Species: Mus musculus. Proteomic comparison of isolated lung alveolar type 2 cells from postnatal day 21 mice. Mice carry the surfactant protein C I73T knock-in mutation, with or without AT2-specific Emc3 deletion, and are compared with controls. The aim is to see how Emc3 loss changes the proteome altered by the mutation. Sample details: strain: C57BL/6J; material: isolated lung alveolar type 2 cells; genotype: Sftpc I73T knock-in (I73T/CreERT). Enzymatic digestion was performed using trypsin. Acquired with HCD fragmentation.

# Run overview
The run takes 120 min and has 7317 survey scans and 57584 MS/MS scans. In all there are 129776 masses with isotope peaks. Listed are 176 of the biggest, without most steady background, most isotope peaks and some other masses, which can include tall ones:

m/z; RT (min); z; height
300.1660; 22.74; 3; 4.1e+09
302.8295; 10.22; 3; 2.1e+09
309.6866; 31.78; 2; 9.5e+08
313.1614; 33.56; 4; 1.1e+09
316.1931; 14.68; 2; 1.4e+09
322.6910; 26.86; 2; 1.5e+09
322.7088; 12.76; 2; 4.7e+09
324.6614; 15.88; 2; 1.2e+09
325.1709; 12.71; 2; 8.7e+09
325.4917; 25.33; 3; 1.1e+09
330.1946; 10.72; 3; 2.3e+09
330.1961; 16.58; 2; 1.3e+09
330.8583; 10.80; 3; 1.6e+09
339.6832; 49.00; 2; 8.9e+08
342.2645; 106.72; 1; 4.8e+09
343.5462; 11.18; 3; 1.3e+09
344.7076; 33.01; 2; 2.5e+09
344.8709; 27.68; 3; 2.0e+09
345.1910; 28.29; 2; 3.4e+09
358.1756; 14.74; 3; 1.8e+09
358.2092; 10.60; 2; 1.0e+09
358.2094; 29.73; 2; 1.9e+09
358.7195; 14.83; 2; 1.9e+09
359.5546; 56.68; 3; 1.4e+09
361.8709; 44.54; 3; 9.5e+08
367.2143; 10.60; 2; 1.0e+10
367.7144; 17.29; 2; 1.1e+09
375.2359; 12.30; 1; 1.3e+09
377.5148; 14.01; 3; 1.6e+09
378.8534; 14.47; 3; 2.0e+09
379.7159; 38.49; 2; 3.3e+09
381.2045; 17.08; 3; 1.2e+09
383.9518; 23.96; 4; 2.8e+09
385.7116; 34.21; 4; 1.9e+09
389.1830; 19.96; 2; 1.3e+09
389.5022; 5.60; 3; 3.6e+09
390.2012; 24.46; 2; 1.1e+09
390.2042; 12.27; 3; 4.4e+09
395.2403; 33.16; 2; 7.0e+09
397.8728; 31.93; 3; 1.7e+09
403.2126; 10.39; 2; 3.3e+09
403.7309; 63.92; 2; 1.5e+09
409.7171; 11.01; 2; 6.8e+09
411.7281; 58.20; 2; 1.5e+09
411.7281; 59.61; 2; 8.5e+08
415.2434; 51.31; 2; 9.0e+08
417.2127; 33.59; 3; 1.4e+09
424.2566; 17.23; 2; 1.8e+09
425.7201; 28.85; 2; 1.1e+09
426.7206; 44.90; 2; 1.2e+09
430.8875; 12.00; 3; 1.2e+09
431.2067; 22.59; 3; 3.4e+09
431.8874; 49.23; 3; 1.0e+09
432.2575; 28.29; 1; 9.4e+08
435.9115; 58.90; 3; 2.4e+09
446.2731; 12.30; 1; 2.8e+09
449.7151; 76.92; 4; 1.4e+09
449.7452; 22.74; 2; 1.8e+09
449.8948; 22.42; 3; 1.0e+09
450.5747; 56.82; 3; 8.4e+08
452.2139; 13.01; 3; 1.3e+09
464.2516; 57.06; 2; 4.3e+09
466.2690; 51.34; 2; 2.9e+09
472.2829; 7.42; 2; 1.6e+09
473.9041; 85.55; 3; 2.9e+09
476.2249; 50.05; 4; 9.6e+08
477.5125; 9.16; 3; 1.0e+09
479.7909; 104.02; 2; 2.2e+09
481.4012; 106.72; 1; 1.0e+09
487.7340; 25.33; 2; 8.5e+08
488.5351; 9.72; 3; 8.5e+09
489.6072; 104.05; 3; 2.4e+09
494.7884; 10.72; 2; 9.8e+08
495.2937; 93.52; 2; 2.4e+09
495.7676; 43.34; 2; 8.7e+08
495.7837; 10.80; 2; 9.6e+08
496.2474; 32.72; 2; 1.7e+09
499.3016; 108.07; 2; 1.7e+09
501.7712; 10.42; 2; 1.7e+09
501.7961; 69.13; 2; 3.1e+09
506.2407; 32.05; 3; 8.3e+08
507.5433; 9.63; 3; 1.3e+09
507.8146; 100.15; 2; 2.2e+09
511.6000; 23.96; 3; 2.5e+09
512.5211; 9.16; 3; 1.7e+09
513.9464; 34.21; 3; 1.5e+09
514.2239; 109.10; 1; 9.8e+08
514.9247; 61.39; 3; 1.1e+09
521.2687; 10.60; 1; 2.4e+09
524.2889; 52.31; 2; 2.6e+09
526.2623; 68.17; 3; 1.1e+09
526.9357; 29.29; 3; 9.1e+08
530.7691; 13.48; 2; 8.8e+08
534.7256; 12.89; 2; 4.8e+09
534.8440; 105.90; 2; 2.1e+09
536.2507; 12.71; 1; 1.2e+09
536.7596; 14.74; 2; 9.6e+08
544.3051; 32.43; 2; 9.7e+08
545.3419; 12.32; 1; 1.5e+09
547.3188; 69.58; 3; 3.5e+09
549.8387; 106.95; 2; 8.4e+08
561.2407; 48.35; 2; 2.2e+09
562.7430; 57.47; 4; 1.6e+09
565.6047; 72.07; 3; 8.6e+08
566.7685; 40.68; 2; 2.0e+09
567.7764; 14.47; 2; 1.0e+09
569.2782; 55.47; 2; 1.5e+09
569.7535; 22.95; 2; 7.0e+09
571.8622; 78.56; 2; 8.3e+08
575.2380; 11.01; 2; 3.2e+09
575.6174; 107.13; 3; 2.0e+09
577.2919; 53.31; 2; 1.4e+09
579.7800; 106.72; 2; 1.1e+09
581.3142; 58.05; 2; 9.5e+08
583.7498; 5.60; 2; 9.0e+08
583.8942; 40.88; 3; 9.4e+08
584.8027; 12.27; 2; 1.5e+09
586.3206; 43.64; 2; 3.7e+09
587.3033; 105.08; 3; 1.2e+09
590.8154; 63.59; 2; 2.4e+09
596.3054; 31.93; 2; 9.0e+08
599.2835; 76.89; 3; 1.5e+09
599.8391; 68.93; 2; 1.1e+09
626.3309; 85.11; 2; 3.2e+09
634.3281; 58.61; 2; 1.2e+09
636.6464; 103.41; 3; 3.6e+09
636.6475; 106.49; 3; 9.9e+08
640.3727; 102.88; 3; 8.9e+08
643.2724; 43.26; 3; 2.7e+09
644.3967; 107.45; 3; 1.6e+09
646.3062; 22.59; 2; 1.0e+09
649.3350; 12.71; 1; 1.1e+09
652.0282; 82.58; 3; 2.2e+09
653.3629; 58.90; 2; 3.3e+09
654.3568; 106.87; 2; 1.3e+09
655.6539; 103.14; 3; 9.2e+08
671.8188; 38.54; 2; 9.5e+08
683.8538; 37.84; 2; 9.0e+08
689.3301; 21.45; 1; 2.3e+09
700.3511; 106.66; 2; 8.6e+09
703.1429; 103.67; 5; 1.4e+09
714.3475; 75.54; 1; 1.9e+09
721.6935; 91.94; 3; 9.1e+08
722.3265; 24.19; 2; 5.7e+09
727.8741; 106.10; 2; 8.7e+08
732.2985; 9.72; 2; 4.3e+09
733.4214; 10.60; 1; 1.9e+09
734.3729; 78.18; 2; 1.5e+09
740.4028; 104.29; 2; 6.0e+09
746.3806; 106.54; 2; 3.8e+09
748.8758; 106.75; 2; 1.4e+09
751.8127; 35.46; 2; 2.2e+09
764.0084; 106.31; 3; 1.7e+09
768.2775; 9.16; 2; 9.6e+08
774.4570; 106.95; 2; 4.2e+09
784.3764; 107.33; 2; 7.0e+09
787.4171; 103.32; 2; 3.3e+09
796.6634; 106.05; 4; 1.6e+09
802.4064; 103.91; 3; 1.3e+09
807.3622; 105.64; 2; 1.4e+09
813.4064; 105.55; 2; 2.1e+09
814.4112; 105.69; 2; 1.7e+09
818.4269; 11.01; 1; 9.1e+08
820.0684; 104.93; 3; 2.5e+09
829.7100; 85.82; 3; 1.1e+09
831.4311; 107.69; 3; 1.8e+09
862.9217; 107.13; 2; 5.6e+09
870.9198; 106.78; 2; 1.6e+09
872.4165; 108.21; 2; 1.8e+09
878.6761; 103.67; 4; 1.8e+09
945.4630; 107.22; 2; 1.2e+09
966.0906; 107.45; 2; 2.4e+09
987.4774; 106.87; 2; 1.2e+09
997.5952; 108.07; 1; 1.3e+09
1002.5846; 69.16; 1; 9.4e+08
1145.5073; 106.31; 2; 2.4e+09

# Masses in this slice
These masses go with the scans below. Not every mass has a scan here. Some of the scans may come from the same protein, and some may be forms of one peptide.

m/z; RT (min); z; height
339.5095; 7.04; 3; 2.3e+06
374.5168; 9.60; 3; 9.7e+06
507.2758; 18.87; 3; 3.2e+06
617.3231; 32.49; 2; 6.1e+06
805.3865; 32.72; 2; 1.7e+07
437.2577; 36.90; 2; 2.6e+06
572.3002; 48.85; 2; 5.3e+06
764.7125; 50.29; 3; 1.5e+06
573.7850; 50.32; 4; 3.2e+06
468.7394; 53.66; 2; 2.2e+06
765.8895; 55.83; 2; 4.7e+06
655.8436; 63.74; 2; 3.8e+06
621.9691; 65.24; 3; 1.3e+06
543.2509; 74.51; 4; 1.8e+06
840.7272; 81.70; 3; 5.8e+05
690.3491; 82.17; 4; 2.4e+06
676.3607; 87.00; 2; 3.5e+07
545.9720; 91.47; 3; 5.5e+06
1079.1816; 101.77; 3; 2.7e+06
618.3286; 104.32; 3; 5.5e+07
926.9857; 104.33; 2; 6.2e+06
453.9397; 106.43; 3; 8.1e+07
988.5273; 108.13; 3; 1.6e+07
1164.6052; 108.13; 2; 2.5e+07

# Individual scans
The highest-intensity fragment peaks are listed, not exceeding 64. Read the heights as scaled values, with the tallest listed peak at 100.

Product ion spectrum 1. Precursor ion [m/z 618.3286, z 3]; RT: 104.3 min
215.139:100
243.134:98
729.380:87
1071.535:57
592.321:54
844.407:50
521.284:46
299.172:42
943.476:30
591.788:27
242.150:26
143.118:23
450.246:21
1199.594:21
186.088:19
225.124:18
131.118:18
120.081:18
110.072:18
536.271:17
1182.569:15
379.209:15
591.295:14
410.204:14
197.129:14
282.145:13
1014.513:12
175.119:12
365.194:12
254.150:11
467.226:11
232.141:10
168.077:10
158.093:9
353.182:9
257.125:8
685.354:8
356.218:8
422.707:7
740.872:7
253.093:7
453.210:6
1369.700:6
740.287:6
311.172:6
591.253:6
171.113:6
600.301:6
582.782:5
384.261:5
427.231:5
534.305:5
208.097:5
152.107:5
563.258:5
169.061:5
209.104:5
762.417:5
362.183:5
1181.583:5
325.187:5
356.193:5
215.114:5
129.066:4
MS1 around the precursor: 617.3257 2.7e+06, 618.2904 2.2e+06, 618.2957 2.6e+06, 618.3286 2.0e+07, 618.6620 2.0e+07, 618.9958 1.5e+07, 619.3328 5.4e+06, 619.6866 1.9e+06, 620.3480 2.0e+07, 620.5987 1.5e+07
Top candidate: LELQGIQGAVDHAAAFGR - 99%
From: Glyoxalase domain-containing protein 4 (Glod4, Q9CPV4)
Ions assigned: {"110.072": "Imm-H", "120.081": "Imm-F", "129.066": "int(GA)", "143.118": "int(GI-CO)", "158.093": "y1-NH3", "171.113": "int(GI)", "175.119": "y1", "186.088": "int(QG)", "209.104": "int(HA)", "215.114": "y2-NH3", "215.139": "a2", "225.124": "b2-H2O", "232.141": "y2", "242.150": "int(LQ)", "243.134": "b2", "253.093": "int(DH)", "257.125": "int(QGA)", "299.172": "int(LQG)", "356.193": "int(GIQG)", "356.218": "b3", "362.183": "y3-NH3", "365.194": "y7++", "379.209": "y3", "422.707": "y8++", "427.231": "int(QGIQ)", "450.246": "y4", "521.284": "y5", "536.271": "y11++", "591.295": "y12-H2O++", "591.788": "y12-NH3++", "592.321": "y6", "600.301": "y12++", "685.354": "y14++", "729.380": "y7", "740.872": "y15-NH3++", "844.407": "y8", "943.476": "y9", "1014.513": "y10", "1071.535": "y11", "1181.583": "y12-H2O", "1182.569": "y12-NH3", "1199.594": "y12", "1369.700": "y14"}

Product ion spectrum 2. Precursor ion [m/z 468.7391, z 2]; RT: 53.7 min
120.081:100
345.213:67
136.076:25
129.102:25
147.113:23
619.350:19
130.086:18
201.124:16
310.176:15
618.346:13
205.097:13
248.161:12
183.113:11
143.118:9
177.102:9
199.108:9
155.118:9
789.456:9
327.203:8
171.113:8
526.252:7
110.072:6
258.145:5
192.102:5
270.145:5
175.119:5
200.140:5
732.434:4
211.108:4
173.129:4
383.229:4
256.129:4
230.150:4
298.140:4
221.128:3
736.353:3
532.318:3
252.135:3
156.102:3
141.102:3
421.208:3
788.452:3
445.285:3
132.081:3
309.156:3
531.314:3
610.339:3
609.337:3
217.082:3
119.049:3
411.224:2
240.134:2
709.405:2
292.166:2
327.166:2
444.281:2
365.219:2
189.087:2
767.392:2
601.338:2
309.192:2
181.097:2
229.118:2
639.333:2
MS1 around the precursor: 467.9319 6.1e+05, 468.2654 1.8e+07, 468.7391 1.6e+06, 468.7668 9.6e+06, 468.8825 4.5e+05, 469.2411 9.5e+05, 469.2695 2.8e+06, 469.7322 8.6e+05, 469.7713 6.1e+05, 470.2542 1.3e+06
Top candidate: D[Dehydrated]ISLSEYK - 50%; DIS[Dehydrated]LSEYK - 35%
From: Peroxiredoxin-1 (Prdx1, P35700)
Ions assigned for the leading candidate: {"129.102": "y1-H2O", "130.086": "y1-NH3", "136.076": "Imm-Y", "147.113": "y1", "183.113": "a2", "211.108": "b2", "270.145": "a3", "292.166": "y2-H2O", "298.140": "b3", "310.176": "y2", "383.229": "a4", "411.224": "b4", "421.208": "y3-H2O", "526.252": "y4", "639.333": "y5"}

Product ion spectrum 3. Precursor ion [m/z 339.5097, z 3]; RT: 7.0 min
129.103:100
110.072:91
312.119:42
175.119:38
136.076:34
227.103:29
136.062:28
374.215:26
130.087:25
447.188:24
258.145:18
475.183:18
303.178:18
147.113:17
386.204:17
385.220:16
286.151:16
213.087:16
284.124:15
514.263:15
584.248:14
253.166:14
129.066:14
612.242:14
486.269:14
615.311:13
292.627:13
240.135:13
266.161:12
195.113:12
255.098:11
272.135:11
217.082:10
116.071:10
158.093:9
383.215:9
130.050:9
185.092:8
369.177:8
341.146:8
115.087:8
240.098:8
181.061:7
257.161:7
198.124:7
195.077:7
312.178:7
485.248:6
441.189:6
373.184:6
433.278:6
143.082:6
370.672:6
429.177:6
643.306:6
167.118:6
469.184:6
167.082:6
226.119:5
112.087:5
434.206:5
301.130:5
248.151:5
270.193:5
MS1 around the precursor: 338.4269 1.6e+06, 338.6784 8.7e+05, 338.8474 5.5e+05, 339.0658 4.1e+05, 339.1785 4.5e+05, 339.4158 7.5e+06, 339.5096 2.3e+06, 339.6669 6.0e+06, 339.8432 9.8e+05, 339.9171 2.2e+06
Top candidate: IRDEEAQR - 99%
From: Leucine-rich repeat-containing protein 45 (Lrrc45, Q8CIM1)
Ions assigned: {"112.087": "Imm-R-NH3", "158.093": "y1-NH3", "175.119": "y1", "253.166": "b2-NH3", "270.193": "b2", "286.151": "y2-NH3", "303.178": "y2", "374.215": "y3", "385.220": "b3", "485.248": "y4-H2O", "486.269": "a4", "514.263": "b4", "615.311": "a5", "643.306": "b5"}

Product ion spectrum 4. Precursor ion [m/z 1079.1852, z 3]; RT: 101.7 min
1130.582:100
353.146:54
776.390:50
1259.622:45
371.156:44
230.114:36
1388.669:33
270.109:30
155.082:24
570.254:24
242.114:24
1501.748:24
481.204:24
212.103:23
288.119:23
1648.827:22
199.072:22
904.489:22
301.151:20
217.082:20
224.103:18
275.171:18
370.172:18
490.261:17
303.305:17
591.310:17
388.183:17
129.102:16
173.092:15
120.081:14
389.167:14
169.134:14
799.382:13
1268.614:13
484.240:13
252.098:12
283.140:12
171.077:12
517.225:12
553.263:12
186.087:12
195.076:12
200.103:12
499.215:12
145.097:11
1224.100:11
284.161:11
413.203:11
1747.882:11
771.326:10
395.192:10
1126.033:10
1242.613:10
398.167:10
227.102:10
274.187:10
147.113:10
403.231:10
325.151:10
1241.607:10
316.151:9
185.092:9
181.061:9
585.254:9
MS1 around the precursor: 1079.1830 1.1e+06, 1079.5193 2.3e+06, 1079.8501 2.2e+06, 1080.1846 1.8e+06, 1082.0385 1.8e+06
Top candidate: ESATQANSPVSEASEVFLEEPEKGQTSQGAK - 99%
From: Specifically androgen-regulated gene protein (Sarg, Q8BI29)
Ions assigned: {"120.081": "Imm-F", "129.102": "y1-H2O", "145.097": "int(AT-CO)", "147.113": "y1", "155.082": "int(AT-H2O)", "173.092": "int(AT)", "185.092": "int(SP)", "186.087": "int(AN)", "199.072": "b2-H2O", "200.103": "int(QA)", "212.103": "int(TQ-H2O)", "217.082": "b2", "227.102": "int(EP)", "230.114": "int(TQ)", "270.109": "b3-H2O", "275.171": "y3", "283.140": "int(ATQ-H2O)", "284.161": "int(SPV)", "288.119": "b3", "301.151": "int(ATQ)", "316.151": "int(VSE)", "370.172": "int(ANSP)", "371.156": "b4-H2O", "388.183": "int(SATQ)", "389.167": "b4", "403.231": "y4", "413.203": "int(PVSE)", "484.240": "int(EPEK)", "490.261": "y5", "499.215": "b5-H2O", "517.225": "b5", "570.254": "b6-H2O", "591.310": "y6", "771.326": "b8-H2O", "776.390": "y8", "904.489": "y9", "1126.033": "y21++", "1130.582": "y11", "1224.100": "y23++", "1241.607": "y12-H2O", "1242.613": "y12-H2O isotope", "1259.622": "y12", "1388.669": "y13", "1501.748": "y14", "1648.827": "y15", "1747.882": "y16"}

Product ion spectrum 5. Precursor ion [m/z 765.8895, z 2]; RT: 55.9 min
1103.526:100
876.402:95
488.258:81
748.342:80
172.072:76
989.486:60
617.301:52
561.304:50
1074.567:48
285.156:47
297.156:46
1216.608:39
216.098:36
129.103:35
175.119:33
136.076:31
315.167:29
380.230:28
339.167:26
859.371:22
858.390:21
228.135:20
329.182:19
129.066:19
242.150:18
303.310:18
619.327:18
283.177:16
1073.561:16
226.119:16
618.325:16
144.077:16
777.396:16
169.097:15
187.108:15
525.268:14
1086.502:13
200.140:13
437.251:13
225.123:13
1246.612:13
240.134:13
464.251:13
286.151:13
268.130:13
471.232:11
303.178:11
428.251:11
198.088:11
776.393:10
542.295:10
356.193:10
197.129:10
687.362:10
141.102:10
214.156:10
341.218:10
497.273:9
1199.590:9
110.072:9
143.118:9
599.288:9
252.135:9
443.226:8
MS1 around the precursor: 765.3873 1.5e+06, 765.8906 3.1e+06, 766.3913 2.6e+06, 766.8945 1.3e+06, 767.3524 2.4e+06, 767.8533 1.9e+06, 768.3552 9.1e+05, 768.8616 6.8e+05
Top candidate: VSQLNLQMEGQQR - 99%
From: Leucine-rich repeat-containing protein 45 (Lrrc45, Q8CIM1)
Ions assigned: {"169.097": "b2-H2O", "175.119": "y1", "187.108": "b2", "198.088": "int(SQ-H2O)", "200.140": "int(LN-CO)", "214.156": "int(QL-CO)", "216.098": "int(SQ)", "228.135": "int(LN)", "242.150": "int(QL)", "286.151": "y2-NH3", "297.156": "b3-H2O", "303.178": "y2", "315.167": "b3", "329.182": "int(SQL)", "341.218": "int(LNL)", "356.193": "int(QLN)", "428.251": "b4", "443.226": "int(SQLN)", "471.232": "y4-NH3", "488.258": "y4", "525.268": "b5-NH3", "542.295": "b5", "599.288": "y5-H2O", "617.301": "y5", "748.342": "y6", "858.390": "y7-H2O", "859.371": "y7-NH3", "876.402": "y7", "989.486": "y8", "1086.502": "y9-NH3", "1103.526": "y9", "1199.590": "y10-NH3", "1216.608": "y10"}

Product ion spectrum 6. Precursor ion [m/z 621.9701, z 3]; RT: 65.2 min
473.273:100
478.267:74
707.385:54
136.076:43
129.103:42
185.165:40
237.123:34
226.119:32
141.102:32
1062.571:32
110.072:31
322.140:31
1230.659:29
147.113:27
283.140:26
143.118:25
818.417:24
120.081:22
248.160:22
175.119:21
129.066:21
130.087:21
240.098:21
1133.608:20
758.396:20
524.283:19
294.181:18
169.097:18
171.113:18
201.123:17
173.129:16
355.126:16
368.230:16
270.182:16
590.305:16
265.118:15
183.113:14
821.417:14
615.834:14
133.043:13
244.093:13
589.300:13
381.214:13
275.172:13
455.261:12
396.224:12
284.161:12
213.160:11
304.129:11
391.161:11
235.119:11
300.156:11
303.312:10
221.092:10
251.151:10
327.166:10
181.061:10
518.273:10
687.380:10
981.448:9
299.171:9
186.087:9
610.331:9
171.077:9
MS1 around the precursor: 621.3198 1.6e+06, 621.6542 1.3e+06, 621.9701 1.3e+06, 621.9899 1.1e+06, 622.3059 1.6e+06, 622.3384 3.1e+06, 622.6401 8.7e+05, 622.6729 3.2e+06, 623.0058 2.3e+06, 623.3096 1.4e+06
Top candidate: LVGLEQDQC[Carbamidomethyl]SQQPSFK - 99%
From: Specifically androgen-regulated gene protein (Sarg, Q8BI29)
Ions assigned: {"120.081": "Imm-F", "129.103": "y1-H2O", "130.087": "y1-NH3", "133.043": "Imm-C(cam)", "147.113": "y1", "185.165": "a2", "213.160": "b2", "270.182": "b3", "294.181": "y2", "300.156": "int(GLE)", "381.214": "y3", "478.267": "y4", "589.300": "y5-NH3", "821.417": "y7", "981.448": "y8"}
Probable second peptide in the scan: ISTYGLPAGGIQPHPQTK, 3+, precursor 622.34. Ions: b2 201.123, y2 248.160, y4 473.273, y5 610.331, y6 707.385, y10 1062.571, y11 1133.608, y12 1230.659

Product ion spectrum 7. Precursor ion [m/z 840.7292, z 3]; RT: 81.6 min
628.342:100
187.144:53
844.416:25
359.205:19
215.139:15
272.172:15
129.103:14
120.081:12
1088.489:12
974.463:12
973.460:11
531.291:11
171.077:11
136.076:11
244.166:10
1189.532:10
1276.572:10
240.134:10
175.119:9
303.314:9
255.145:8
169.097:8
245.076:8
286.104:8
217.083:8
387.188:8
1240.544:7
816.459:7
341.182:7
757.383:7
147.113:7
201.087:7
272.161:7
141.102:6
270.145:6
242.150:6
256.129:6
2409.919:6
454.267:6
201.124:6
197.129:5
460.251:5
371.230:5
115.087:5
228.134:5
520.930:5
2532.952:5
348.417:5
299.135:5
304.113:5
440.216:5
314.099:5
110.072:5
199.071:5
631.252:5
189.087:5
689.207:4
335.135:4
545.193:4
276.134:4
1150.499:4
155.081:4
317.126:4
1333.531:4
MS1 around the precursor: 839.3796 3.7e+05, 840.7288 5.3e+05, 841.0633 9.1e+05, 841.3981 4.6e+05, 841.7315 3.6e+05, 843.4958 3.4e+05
Top candidate: TIGSLEAEADSGLSTDESEPATSPR - 99%
From: Specifically androgen-regulated gene protein (Sarg, Q8BI29)
Ions assigned: {"141.102": "int(PA-CO)", "169.097": "int(PA)", "171.077": "int(ST-H2O)", "175.119": "y1", "187.144": "a2", "189.087": "int(ST)", "197.129": "b2-H2O", "199.071": "int(TD-H2O)", "201.087": "int(EA)", "201.124": "int(SL)", "215.139": "b2", "217.083": "int(TD)", "244.166": "a3", "245.076": "int(DE)", "255.145": "y2-NH3", "270.145": "int(PAT)", "272.161": "b3", "272.172": "y2", "286.104": "int(STD-H2O)", "304.113": "int(STD)", "341.182": "b4-H2O", "359.205": "y3", "371.230": "int(IGSL)", "387.188": "int(GSLE)", "454.267": "b5-H2O", "460.251": "y4", "531.291": "y5", "628.342": "y6", "757.383": "y7", "844.416": "y8", "973.460": "y9", "974.463": "y9 isotope", "1088.489": "y10", "1189.532": "y11", "1276.572": "y12"}

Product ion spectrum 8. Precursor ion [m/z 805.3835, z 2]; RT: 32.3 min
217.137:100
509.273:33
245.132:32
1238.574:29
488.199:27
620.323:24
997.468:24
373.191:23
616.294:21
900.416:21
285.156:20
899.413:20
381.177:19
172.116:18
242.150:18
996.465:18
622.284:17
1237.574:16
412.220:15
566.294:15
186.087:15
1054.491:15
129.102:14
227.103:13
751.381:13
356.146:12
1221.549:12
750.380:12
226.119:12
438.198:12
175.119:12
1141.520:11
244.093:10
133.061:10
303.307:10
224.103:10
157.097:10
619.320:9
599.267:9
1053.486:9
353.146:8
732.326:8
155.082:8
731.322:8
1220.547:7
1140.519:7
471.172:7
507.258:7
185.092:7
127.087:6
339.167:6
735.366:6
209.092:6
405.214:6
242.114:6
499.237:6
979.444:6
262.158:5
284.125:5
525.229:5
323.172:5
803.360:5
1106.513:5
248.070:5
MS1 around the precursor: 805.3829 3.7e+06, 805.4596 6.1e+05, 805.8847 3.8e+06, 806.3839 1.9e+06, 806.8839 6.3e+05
Top candidate: MLQPSGPPADKPEEN - 99%
From: Splicing factor 3B subunit 5 (Sf3b5, Q923D4)
Ions assigned: {"133.061": "y1", "217.137": "a2", "224.103": "int(PSG-H2O)", "242.114": "int(PSG)", "244.093": "y2-H2O", "245.132": "b2", "284.125": "int(PAD)", "323.172": "int(GPPA)", "339.167": "int(PSGP)", "356.146": "int(PEE)", "373.191": "b3", "381.177": "int(PPAD)", "412.220": "int(PADK)", "471.172": "y4-NH3", "488.199": "y4", "507.258": "int(PSGPPA)", "509.273": "int(PPADK)", "599.267": "y5-NH3", "616.294": "y5", "731.322": "y6", "899.413": "y8", "900.416": "y8 isotope", "979.444": "y9-NH3", "996.465": "y9", "1053.486": "y10", "1140.519": "y11", "1220.547": "y12-NH3", "1237.574": "y12"}

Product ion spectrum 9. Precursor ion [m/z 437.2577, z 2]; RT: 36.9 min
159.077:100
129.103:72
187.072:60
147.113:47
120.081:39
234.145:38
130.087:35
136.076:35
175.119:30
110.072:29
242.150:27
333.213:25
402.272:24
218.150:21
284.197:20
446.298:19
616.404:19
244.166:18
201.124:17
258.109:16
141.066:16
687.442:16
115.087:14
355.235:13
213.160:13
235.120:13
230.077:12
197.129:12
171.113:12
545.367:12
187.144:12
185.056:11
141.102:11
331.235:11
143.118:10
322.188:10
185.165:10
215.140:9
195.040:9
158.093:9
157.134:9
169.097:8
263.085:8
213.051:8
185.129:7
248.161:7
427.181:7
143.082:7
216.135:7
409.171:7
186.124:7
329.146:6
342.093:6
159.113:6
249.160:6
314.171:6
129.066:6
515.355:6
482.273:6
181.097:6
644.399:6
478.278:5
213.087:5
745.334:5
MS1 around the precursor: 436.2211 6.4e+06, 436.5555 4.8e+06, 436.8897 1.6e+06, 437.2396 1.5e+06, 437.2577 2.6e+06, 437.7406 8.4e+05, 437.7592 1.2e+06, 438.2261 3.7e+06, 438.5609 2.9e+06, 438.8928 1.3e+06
Top candidate: DAAAVLVSK - 99%
From: Tubulin-specific chaperone D (Tbcd, Q8BYA0)
Ions assigned: {"129.103": "y1-H2O", "130.087": "y1-NH3", "147.113": "y1", "159.077": "a2", "187.072": "b2", "215.140": "y4-NH3++", "216.135": "y2-H2O", "234.145": "y2", "242.150": "int(AAV)", "258.109": "b3", "284.197": "int(AVL)", "329.146": "b4", "333.213": "y3", "355.235": "int(AAVL)", "446.298": "y4", "545.367": "y5", "616.404": "y6", "687.442": "y7"}

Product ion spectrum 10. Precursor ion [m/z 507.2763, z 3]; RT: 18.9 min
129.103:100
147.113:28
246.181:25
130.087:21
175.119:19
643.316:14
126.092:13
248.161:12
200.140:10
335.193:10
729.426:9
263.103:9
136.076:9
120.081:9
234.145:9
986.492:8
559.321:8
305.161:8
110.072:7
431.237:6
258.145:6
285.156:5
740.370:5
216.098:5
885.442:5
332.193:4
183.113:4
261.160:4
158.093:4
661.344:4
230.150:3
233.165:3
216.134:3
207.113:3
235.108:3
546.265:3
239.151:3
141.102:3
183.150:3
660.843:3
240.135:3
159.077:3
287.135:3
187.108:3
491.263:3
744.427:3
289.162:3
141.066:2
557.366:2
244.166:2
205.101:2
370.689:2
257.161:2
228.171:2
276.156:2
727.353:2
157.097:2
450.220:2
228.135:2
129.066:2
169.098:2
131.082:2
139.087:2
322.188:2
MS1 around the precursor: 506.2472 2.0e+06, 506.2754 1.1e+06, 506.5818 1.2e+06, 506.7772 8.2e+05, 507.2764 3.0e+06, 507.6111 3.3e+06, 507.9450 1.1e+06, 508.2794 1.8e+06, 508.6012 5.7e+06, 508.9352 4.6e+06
Top candidate: AKTGGAVDRLTDTSK - 85%; another sequence or form - 15%
From: Tubulin polymerization-promoting protein family member 3 (Tppp3, Q9CRB6)
Ions assigned: {"129.103": "y1-H2O", "130.087": "y1-NH3", "147.113": "y1", "183.113": "b2-NH3", "200.140": "b2", "216.134": "y2-H2O", "234.145": "y2", "335.193": "y3", "450.220": "y4", "660.843": "y13++", "661.344": "y13++ isotope"}

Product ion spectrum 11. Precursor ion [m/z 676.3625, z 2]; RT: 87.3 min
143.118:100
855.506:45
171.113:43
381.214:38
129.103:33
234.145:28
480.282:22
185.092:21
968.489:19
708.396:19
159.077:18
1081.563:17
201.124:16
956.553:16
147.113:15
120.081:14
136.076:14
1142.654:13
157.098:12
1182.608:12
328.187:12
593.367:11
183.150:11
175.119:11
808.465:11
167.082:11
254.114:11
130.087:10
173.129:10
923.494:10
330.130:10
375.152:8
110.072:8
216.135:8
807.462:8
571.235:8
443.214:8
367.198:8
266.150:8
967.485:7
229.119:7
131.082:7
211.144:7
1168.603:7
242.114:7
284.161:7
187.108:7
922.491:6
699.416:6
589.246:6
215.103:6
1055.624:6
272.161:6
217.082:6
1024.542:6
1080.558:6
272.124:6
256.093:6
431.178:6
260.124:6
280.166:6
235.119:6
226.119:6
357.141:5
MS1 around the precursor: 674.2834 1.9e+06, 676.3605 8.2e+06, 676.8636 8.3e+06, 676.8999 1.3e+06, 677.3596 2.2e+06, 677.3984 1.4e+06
Top candidate: AVTGTDVDIVFSK - 99%
From: Tubulin polymerization-promoting protein family member 3 (Tppp3, Q9CRB6)
Ions assigned: {"120.081": "Imm-F", "129.103": "y1-H2O", "130.087": "y1-NH3", "143.118": "a2", "147.113": "y1", "171.113": "b2", "216.135": "y2-H2O", "234.145": "y2", "242.114": "int(TGT-H2O)", "260.124": "int(TGT)", "272.161": "b3", "328.187": "int(VDI)", "330.130": "int(DVD)", "375.152": "int(TGTD)", "381.214": "y3", "431.178": "int(TDVD)", "443.214": "int(DVDI)", "480.282": "y4", "593.367": "y5", "708.396": "y6", "807.462": "y7", "922.491": "y8", "1080.558": "y10"}
Probable second peptide in the scan: LPSVTPAQIVTAR, 2+, precursor 676.90. Ions: y1 175.119, b2 211.144, y8 855.506, y9 956.553, y10 1055.624, y11 1142.654

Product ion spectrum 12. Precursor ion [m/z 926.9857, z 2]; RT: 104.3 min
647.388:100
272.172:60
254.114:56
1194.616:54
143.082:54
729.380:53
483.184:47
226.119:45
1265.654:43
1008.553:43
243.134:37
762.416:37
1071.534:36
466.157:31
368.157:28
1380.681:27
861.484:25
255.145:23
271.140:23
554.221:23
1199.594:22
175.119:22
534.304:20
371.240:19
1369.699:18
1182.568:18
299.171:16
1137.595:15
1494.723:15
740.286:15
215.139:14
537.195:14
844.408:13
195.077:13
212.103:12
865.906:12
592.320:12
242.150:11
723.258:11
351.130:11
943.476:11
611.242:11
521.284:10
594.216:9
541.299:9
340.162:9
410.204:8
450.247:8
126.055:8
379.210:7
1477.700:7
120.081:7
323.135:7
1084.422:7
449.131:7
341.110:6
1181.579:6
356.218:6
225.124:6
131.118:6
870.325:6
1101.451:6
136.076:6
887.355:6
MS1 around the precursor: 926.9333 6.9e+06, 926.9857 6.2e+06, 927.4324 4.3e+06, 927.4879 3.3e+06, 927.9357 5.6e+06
The same neutral mass as scan 1, at another charge and at about the same time. Shared peaks include scan 1's y5, y6, y7, y8, y9, y11, y12 and y14.
Top candidate: LELQGIQGAVDHAAAFGR - 90%
From: Glyoxalase domain-containing protein 4 (Glod4, Q9CPV4)
Ions assigned: {"120.081": "Imm-F", "175.119": "y1", "215.139": "a2", "225.124": "b2-H2O", "243.134": "b2", "299.171": "int(LQG)", "356.218": "b3", "379.210": "y3", "450.247": "y4", "521.284": "y5", "541.299": "b5", "592.320": "y6", "729.380": "y7", "844.408": "y8", "943.476": "y9", "1071.534": "y11", "1181.579": "y12-H2O", "1182.568": "y12-NH3", "1199.594": "y12", "1369.699": "y14"}

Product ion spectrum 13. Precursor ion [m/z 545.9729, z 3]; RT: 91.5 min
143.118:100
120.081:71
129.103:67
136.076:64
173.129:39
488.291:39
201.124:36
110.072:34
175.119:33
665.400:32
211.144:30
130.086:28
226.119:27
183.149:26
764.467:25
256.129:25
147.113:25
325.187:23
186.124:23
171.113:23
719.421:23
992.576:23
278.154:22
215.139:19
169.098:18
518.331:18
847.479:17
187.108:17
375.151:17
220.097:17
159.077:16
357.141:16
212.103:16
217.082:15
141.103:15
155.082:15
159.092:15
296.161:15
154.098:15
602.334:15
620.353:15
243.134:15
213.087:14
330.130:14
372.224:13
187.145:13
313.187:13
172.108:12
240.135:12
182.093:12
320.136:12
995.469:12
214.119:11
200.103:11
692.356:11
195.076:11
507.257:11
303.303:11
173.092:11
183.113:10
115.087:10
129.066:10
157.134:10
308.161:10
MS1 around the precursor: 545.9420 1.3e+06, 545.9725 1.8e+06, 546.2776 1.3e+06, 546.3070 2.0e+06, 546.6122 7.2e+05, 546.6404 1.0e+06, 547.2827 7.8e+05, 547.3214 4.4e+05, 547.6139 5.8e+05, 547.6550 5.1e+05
Top candidate: AVTGTDVDIVFSK[Carbamidomethyl]VK - 40%; another sequence or form - 60%
From: Tubulin polymerization-promoting protein family member 3 (Tppp3, Q9CRB6), if the peptide is right
Ions assigned: {"120.081": "Imm-F", "129.103": "y1-H2O", "130.086": "y1-NH3", "143.118": "a2", "147.113": "y1", "171.113": "b2", "330.130": "int(DVD)", "372.224": "int(SK[Carbamidomethyl]V)", "375.151": "int(TGTD)", "518.331": "y4", "665.400": "y5", "764.467": "y6", "992.576": "y8"}

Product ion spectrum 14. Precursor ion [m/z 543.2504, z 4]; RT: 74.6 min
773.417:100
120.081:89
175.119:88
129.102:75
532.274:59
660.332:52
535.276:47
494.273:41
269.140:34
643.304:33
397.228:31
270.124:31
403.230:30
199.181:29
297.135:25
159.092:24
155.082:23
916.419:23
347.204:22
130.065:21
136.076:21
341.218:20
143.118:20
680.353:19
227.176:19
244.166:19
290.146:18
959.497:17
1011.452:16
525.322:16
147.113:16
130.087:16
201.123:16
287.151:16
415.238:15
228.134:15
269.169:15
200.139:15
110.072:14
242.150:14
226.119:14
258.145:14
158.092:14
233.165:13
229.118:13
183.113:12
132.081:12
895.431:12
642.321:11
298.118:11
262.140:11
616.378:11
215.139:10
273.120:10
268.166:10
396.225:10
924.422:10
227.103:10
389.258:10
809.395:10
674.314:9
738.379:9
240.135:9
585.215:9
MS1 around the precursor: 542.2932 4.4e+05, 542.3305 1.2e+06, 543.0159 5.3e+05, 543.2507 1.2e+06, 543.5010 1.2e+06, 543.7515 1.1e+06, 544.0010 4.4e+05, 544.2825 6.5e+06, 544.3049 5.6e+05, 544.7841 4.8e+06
Top candidate: LLDDAMEADK[Carbamidomethyl]SDEWFATR - 25%; another sequence or form - 75%
From: Glyoxalase domain-containing protein 4 (Glod4, Q9CPV4), if the peptide is right
Ions assigned: {"120.081": "Imm-F", "158.092": "y1-NH3", "159.092": "Imm-W", "175.119": "y1", "199.181": "a2", "227.176": "b2", "347.204": "y3", "494.273": "y4", "680.353": "y5", "809.395": "y6", "924.422": "y7", "1011.452": "y8"}

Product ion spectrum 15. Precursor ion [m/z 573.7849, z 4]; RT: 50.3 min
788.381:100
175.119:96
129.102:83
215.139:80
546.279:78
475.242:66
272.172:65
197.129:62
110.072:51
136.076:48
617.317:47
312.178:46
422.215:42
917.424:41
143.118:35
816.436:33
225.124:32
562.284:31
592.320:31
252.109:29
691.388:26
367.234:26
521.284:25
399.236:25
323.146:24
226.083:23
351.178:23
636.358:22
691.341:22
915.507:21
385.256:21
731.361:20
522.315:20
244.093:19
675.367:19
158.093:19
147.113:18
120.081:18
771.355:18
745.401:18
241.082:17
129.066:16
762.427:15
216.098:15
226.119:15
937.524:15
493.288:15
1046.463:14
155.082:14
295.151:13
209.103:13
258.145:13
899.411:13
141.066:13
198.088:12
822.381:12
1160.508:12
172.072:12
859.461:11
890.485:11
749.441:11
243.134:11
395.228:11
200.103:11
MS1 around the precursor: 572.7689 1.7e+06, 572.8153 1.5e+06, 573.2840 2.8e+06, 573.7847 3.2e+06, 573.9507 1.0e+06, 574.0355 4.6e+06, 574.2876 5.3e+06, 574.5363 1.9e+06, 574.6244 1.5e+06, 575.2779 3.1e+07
Top candidate: ELGLVNHAVAQNEEGNAAYHR - 99%
From: Enoyl-CoA hydratase domain-containing protein 2, mitochondrial (Echdc2, Q3TLP5)
Ions assigned: {"110.072": "Imm-H", "136.076": "Imm-Y", "158.093": "y1-NH3", "172.072": "int(GN)", "175.119": "y1", "200.103": "int(AQ)", "209.103": "int(HA)", "215.139": "a2", "216.098": "int(NE-CO)", "225.124": "b2-H2O", "226.083": "int(NE-H2O)", "243.134": "b2", "244.093": "int(NE)", "252.109": "int(NH)", "295.151": "y2-NH3", "312.178": "y2", "323.146": "int(NHA)", "351.178": "int(VNH)", "395.228": "b4-H2O", "422.215": "int(VNHA)", "475.242": "y3", "546.279": "y4", "617.317": "y5", "731.361": "y6", "745.401": "b7-H2O", "771.355": "y7-NH3", "788.381": "y7", "816.436": "b8-H2O", "899.411": "y8-H2O", "915.507": "b9-H2O", "917.424": "y8", "1046.463": "y9", "1160.508": "y10"}

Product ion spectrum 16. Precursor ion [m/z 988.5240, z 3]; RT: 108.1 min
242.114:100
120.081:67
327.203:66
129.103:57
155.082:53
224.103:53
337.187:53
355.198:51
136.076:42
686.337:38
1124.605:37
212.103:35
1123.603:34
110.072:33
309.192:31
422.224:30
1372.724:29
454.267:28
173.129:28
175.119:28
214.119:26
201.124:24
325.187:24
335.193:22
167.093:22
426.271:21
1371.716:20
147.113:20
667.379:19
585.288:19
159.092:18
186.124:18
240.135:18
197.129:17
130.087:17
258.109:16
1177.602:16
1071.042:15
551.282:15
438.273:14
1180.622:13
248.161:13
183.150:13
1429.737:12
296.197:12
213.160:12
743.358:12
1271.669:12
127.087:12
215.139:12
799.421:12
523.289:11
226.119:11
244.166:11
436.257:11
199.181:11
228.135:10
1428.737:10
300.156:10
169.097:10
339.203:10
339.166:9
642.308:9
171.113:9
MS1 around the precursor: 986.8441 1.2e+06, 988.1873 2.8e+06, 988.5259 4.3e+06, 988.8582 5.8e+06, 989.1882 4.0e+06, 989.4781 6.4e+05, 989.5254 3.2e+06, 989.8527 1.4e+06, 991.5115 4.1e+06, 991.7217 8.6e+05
Top candidate: no peptide assigned

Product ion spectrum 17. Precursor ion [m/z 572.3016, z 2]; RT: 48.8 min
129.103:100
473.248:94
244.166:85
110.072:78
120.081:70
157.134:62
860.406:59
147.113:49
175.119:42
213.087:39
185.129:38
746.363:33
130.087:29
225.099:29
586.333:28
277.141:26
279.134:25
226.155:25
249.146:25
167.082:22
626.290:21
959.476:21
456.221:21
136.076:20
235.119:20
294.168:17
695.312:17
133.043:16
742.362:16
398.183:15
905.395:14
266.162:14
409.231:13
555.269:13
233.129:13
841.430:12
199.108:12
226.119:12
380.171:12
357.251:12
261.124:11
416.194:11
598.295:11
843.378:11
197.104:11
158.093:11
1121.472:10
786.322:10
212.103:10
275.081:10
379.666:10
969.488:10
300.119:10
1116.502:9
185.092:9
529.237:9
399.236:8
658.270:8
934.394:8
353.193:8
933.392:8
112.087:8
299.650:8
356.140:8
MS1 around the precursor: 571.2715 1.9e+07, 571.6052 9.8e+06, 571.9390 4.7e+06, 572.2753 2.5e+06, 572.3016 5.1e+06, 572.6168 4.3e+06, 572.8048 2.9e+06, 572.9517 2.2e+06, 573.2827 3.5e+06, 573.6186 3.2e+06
Top candidate: ALVNC[Carbamidomethyl]LPSNR - 99%
From: Leucine-rich repeat-containing protein 45 (Lrrc45, Q8CIM1)
Ions assigned: {"112.087": "Imm-R-NH3", "133.043": "Imm-C(cam)", "157.134": "a2", "158.093": "y1-NH3", "175.119": "y1", "185.129": "b2", "456.221": "y4-NH3", "473.248": "y4", "586.333": "y5", "746.363": "y6", "843.378": "y7-NH3", "860.406": "y7", "959.476": "y8", "969.488": "b9"}

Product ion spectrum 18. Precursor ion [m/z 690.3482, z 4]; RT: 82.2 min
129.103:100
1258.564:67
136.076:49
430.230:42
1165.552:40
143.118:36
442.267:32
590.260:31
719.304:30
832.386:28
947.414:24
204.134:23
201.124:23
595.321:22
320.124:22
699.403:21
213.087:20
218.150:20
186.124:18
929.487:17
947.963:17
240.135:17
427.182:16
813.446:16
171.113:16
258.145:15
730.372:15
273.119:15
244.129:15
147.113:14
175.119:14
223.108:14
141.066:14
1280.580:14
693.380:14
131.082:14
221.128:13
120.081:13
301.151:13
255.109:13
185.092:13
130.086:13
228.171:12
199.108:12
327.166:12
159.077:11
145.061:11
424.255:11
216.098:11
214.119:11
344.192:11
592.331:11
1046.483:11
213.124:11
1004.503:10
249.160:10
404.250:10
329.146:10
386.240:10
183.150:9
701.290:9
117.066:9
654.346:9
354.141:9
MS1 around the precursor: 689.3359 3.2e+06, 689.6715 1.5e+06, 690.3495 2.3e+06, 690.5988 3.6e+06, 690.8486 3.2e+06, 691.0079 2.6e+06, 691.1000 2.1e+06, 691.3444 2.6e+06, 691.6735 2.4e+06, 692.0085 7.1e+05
Top candidate: SGVGLSSYLSAAEKKDPSC[Carbamidomethyl]QTSTSLGK - 90%
From: Specifically androgen-regulated gene protein (Sarg, Q8BI29)
Ions assigned: {"117.066": "a2", "129.103": "y1-H2O", "130.086": "y1-NH3", "136.076": "Imm-Y", "145.061": "b2", "147.113": "y1", "186.124": "y2-H2O", "204.134": "y2", "214.119": "int(GVG)", "240.135": "int(GLS-H2O)", "244.129": "b3", "258.145": "int(GLS)", "301.151": "b4", "386.240": "y4-H2O", "404.250": "y4", "592.331": "y6", "693.380": "y7", "947.963": "y18++", "1004.503": "y19++", "1165.552": "y11", "1280.580": "y12"}
Probable second peptide in the scan: GTNVDVKVPDVDLEC[Carbamidomethyl]PDAK, 3+, precursor 691.01. Ions: b2 159.077, y2 218.150, b3 273.119, y4 430.230, y5 590.260, y6 719.304, b8 813.446, y7 832.386, y8 947.414, y9 1046.483, y11 1258.564

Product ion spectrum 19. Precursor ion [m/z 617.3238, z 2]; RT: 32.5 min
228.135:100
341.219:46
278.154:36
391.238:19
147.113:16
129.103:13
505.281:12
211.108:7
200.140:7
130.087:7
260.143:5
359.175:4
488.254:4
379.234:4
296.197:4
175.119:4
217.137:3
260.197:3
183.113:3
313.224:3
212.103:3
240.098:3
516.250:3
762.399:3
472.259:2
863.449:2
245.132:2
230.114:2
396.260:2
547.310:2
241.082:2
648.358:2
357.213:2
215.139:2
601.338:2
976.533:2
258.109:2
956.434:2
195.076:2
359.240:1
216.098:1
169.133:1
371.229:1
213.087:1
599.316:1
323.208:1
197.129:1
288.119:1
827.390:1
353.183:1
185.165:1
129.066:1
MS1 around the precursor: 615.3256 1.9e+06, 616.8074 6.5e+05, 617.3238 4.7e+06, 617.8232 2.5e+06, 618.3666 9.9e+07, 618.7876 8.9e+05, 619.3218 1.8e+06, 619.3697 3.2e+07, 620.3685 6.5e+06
Top candidate: QELTNTSAELK - 90%
From: Leucine-rich repeat-containing protein 45 (Lrrc45, Q8CIM1)
Ions assigned: {"129.103": "y1-H2O", "130.087": "y1-NH3", "147.113": "y1", "230.114": "a2", "240.098": "b2-H2O", "241.082": "b2-NH3", "258.109": "b2", "260.197": "y2", "353.183": "b3-H2O", "371.229": "y3-H2O", "547.310": "y5", "648.358": "y6", "762.399": "y7", "827.390": "b8-H2O", "863.449": "y8", "956.434": "b9-H2O", "976.533": "y9"}

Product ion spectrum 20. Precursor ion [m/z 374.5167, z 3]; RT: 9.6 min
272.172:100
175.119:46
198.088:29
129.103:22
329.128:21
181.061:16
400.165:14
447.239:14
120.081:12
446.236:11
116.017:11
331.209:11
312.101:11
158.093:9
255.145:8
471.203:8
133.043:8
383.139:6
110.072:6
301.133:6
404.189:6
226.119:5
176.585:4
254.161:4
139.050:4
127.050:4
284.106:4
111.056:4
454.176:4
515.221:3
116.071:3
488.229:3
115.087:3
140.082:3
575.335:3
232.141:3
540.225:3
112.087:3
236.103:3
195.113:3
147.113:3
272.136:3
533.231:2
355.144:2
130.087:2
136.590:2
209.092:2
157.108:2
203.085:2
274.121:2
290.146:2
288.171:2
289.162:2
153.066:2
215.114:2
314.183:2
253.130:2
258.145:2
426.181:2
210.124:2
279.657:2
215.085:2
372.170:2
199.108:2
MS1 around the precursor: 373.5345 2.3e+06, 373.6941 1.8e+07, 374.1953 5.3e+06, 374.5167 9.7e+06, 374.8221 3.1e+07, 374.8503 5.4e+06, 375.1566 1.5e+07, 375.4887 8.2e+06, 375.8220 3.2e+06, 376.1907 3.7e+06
Top candidate: NKAQFEDRN - 55%; another sequence or form - 45%
From: Protein dpy-30 homolog (Dpy30, Q99LT0), if the peptide is right
Ions assigned: {"112.087": "Imm-R-NH3", "120.081": "Imm-F", "226.119": "b2-NH3", "272.136": "y2-NH3", "289.162": "y2", "314.183": "b3", "404.189": "y3", "515.221": "y4-H2O", "533.231": "y4"}

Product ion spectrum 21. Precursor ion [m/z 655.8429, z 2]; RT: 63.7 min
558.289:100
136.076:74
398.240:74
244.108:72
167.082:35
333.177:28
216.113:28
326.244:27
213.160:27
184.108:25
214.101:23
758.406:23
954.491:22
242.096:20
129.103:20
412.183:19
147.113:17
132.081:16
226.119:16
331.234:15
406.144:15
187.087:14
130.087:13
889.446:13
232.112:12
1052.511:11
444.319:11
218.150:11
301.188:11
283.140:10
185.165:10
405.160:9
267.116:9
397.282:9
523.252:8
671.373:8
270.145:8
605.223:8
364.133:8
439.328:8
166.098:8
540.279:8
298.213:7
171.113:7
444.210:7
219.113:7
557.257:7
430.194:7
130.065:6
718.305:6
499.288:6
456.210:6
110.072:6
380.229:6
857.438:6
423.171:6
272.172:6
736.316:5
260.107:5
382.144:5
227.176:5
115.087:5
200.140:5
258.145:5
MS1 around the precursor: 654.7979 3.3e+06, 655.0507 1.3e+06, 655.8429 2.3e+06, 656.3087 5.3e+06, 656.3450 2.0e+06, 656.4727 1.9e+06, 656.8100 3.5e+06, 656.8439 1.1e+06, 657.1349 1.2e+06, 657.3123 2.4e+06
Top candidate: GWIPTQETPPGK - 99%
From: Specifically androgen-regulated gene protein (Sarg, Q8BI29)
Ions assigned: {"129.103": "y1-H2O", "130.087": "y1-NH3", "147.113": "y1", "216.113": "a2", "244.108": "b2", "301.188": "y3", "380.229": "y4-H2O", "398.240": "y4", "456.210": "int(PTQE)", "499.288": "y5", "557.257": "int(PTQET)", "857.438": "y8", "954.491": "y9"}
Probable second peptide in the scan: QMYMSLPQGEK, 2+, precursor 656.31. Ions: b2 260.107, y3 333.177, b3 423.171, y5 558.289, y6 671.373, y7 758.406, y8 889.446, y9 1052.511

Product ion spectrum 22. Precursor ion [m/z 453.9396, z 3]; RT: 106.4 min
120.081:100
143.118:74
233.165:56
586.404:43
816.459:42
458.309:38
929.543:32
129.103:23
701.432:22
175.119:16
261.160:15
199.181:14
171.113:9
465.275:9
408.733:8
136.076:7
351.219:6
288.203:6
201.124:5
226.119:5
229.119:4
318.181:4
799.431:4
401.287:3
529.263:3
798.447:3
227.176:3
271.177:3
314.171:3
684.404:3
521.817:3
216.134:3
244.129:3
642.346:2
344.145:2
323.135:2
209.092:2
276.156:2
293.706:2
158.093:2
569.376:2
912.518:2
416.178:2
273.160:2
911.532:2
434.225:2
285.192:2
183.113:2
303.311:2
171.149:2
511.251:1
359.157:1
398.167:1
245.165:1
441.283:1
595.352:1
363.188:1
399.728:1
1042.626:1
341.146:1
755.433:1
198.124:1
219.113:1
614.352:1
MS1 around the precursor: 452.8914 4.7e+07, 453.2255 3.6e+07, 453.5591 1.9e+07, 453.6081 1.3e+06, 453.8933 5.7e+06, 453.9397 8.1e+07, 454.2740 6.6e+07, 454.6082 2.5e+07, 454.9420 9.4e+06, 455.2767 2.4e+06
Top candidate: GLFIIDDKGILR - 99%
From: Peroxiredoxin-1 (Prdx1, P35700)
Ions assigned: {"120.081": "Imm-F", "143.118": "a2", "158.093": "y1-NH3", "171.113": "b2", "175.119": "y1", "199.181": "int(II-CO)", "201.124": "int(ID-CO)", "216.134": "int(DK-CO)", "227.176": "int(II)", "229.119": "int(ID)", "233.165": "int(LF-CO)", "244.129": "int(DK)", "261.160": "int(LF)", "271.177": "y2-NH3", "285.192": "y5-NH3++", "288.203": "y2", "293.706": "y5++", "318.181": "b3", "344.145": "int(IDD)", "351.219": "y6++", "359.157": "int(DDK)", "399.728": "y7-H2O++", "401.287": "y3", "408.733": "y7++", "416.178": "int(DDKG)", "441.283": "y4-NH3", "458.309": "y4", "465.275": "y8++", "521.817": "y9++", "569.376": "y5-NH3", "586.404": "y5", "595.352": "y10++", "684.404": "y6-NH3", "701.432": "y6", "798.447": "y7-H2O", "799.431": "y7-NH3", "816.459": "y7", "911.532": "y8-H2O", "912.518": "y8-NH3", "929.543": "y8", "1042.626": "y9"}

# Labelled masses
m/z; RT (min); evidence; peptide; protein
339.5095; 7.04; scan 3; IRDEEAQR; Lrrc45
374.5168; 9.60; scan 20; NKAQFEDRN (uncertain); Dpy30, if the peptide is right
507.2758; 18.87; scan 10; AKTGGAVDRLTDTSK; Tppp3
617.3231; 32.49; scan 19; QELTNTSAELK; Lrrc45
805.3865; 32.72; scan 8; MLQPSGPPADKPEEN; Sf3b5
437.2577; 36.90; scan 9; DAAAVLVSK; Tbcd
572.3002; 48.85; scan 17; ALVNC[Carbamidomethyl]LPSNR; Lrrc45
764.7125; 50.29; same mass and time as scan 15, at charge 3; ELGLVNHAVAQNEEGNAAYHR; Echdc2
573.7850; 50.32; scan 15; ELGLVNHAVAQNEEGNAAYHR; Echdc2
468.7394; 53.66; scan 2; D[Dehydrated]ISLSEYK (site uncertain); Prdx1
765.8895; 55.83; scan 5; VSQLNLQMEGQQR; Lrrc45
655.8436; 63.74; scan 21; GWIPTQETPPGK; Sarg
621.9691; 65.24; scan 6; LVGLEQDQC[Carbamidomethyl]SQQPSFK; Sarg
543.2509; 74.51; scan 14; LLDDAMEADK[Carbamidomethyl]SDEWFATR (only a guess); Glod4, if the peptide is right
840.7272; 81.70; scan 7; TIGSLEAEADSGLSTDESEPATSPR; Sarg
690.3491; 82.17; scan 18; SGVGLSSYLSAAEKKDPSC[Carbamidomethyl]QTSTSLGK; Sarg
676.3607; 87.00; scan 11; AVTGTDVDIVFSK; Tppp3
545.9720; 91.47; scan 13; AVTGTDVDIVFSK[Carbamidomethyl]VK (only a guess); Tppp3, if the peptide is right
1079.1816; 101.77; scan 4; ESATQANSPVSEASEVFLEEPEKGQTSQGAK; Sarg
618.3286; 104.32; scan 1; LELQGIQGAVDHAAAFGR; Glod4
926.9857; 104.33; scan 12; LELQGIQGAVDHAAAFGR; Glod4
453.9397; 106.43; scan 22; GLFIIDDKGILR; Prdx1
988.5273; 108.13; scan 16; unknown; -
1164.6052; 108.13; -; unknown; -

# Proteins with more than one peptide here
- Scans 2 and 22: 2 peptides of Peroxiredoxin-1 (Prdx1, P35700). These scans cover residues 28-35 and 129-140 of its 199 residues.
- Scans 3, 5, 17 and 19: 4 peptides of Leucine-rich repeat-containing protein 45 (Lrrc45, Q8CIM1). These scans cover residues 191-200, 395-405, 537-549 and 639-646 of its 670 residues.
- Scans 4, 6, 7, 18 and 21: 5 peptides of Specifically androgen-regulated gene protein (Sarg, Q8BI29). These scans cover residues 57-81, 147-177, 426-437, 490-516 and 552-567 of its 606 residues.
- Scans 10 and 11: 2 peptides of Tubulin polymerization-promoting protein family member 3 (Tppp3, Q9CRB6). These scans cover residues 49-61 and 116-130 of its 176 residues. Scan 13 may belong here too.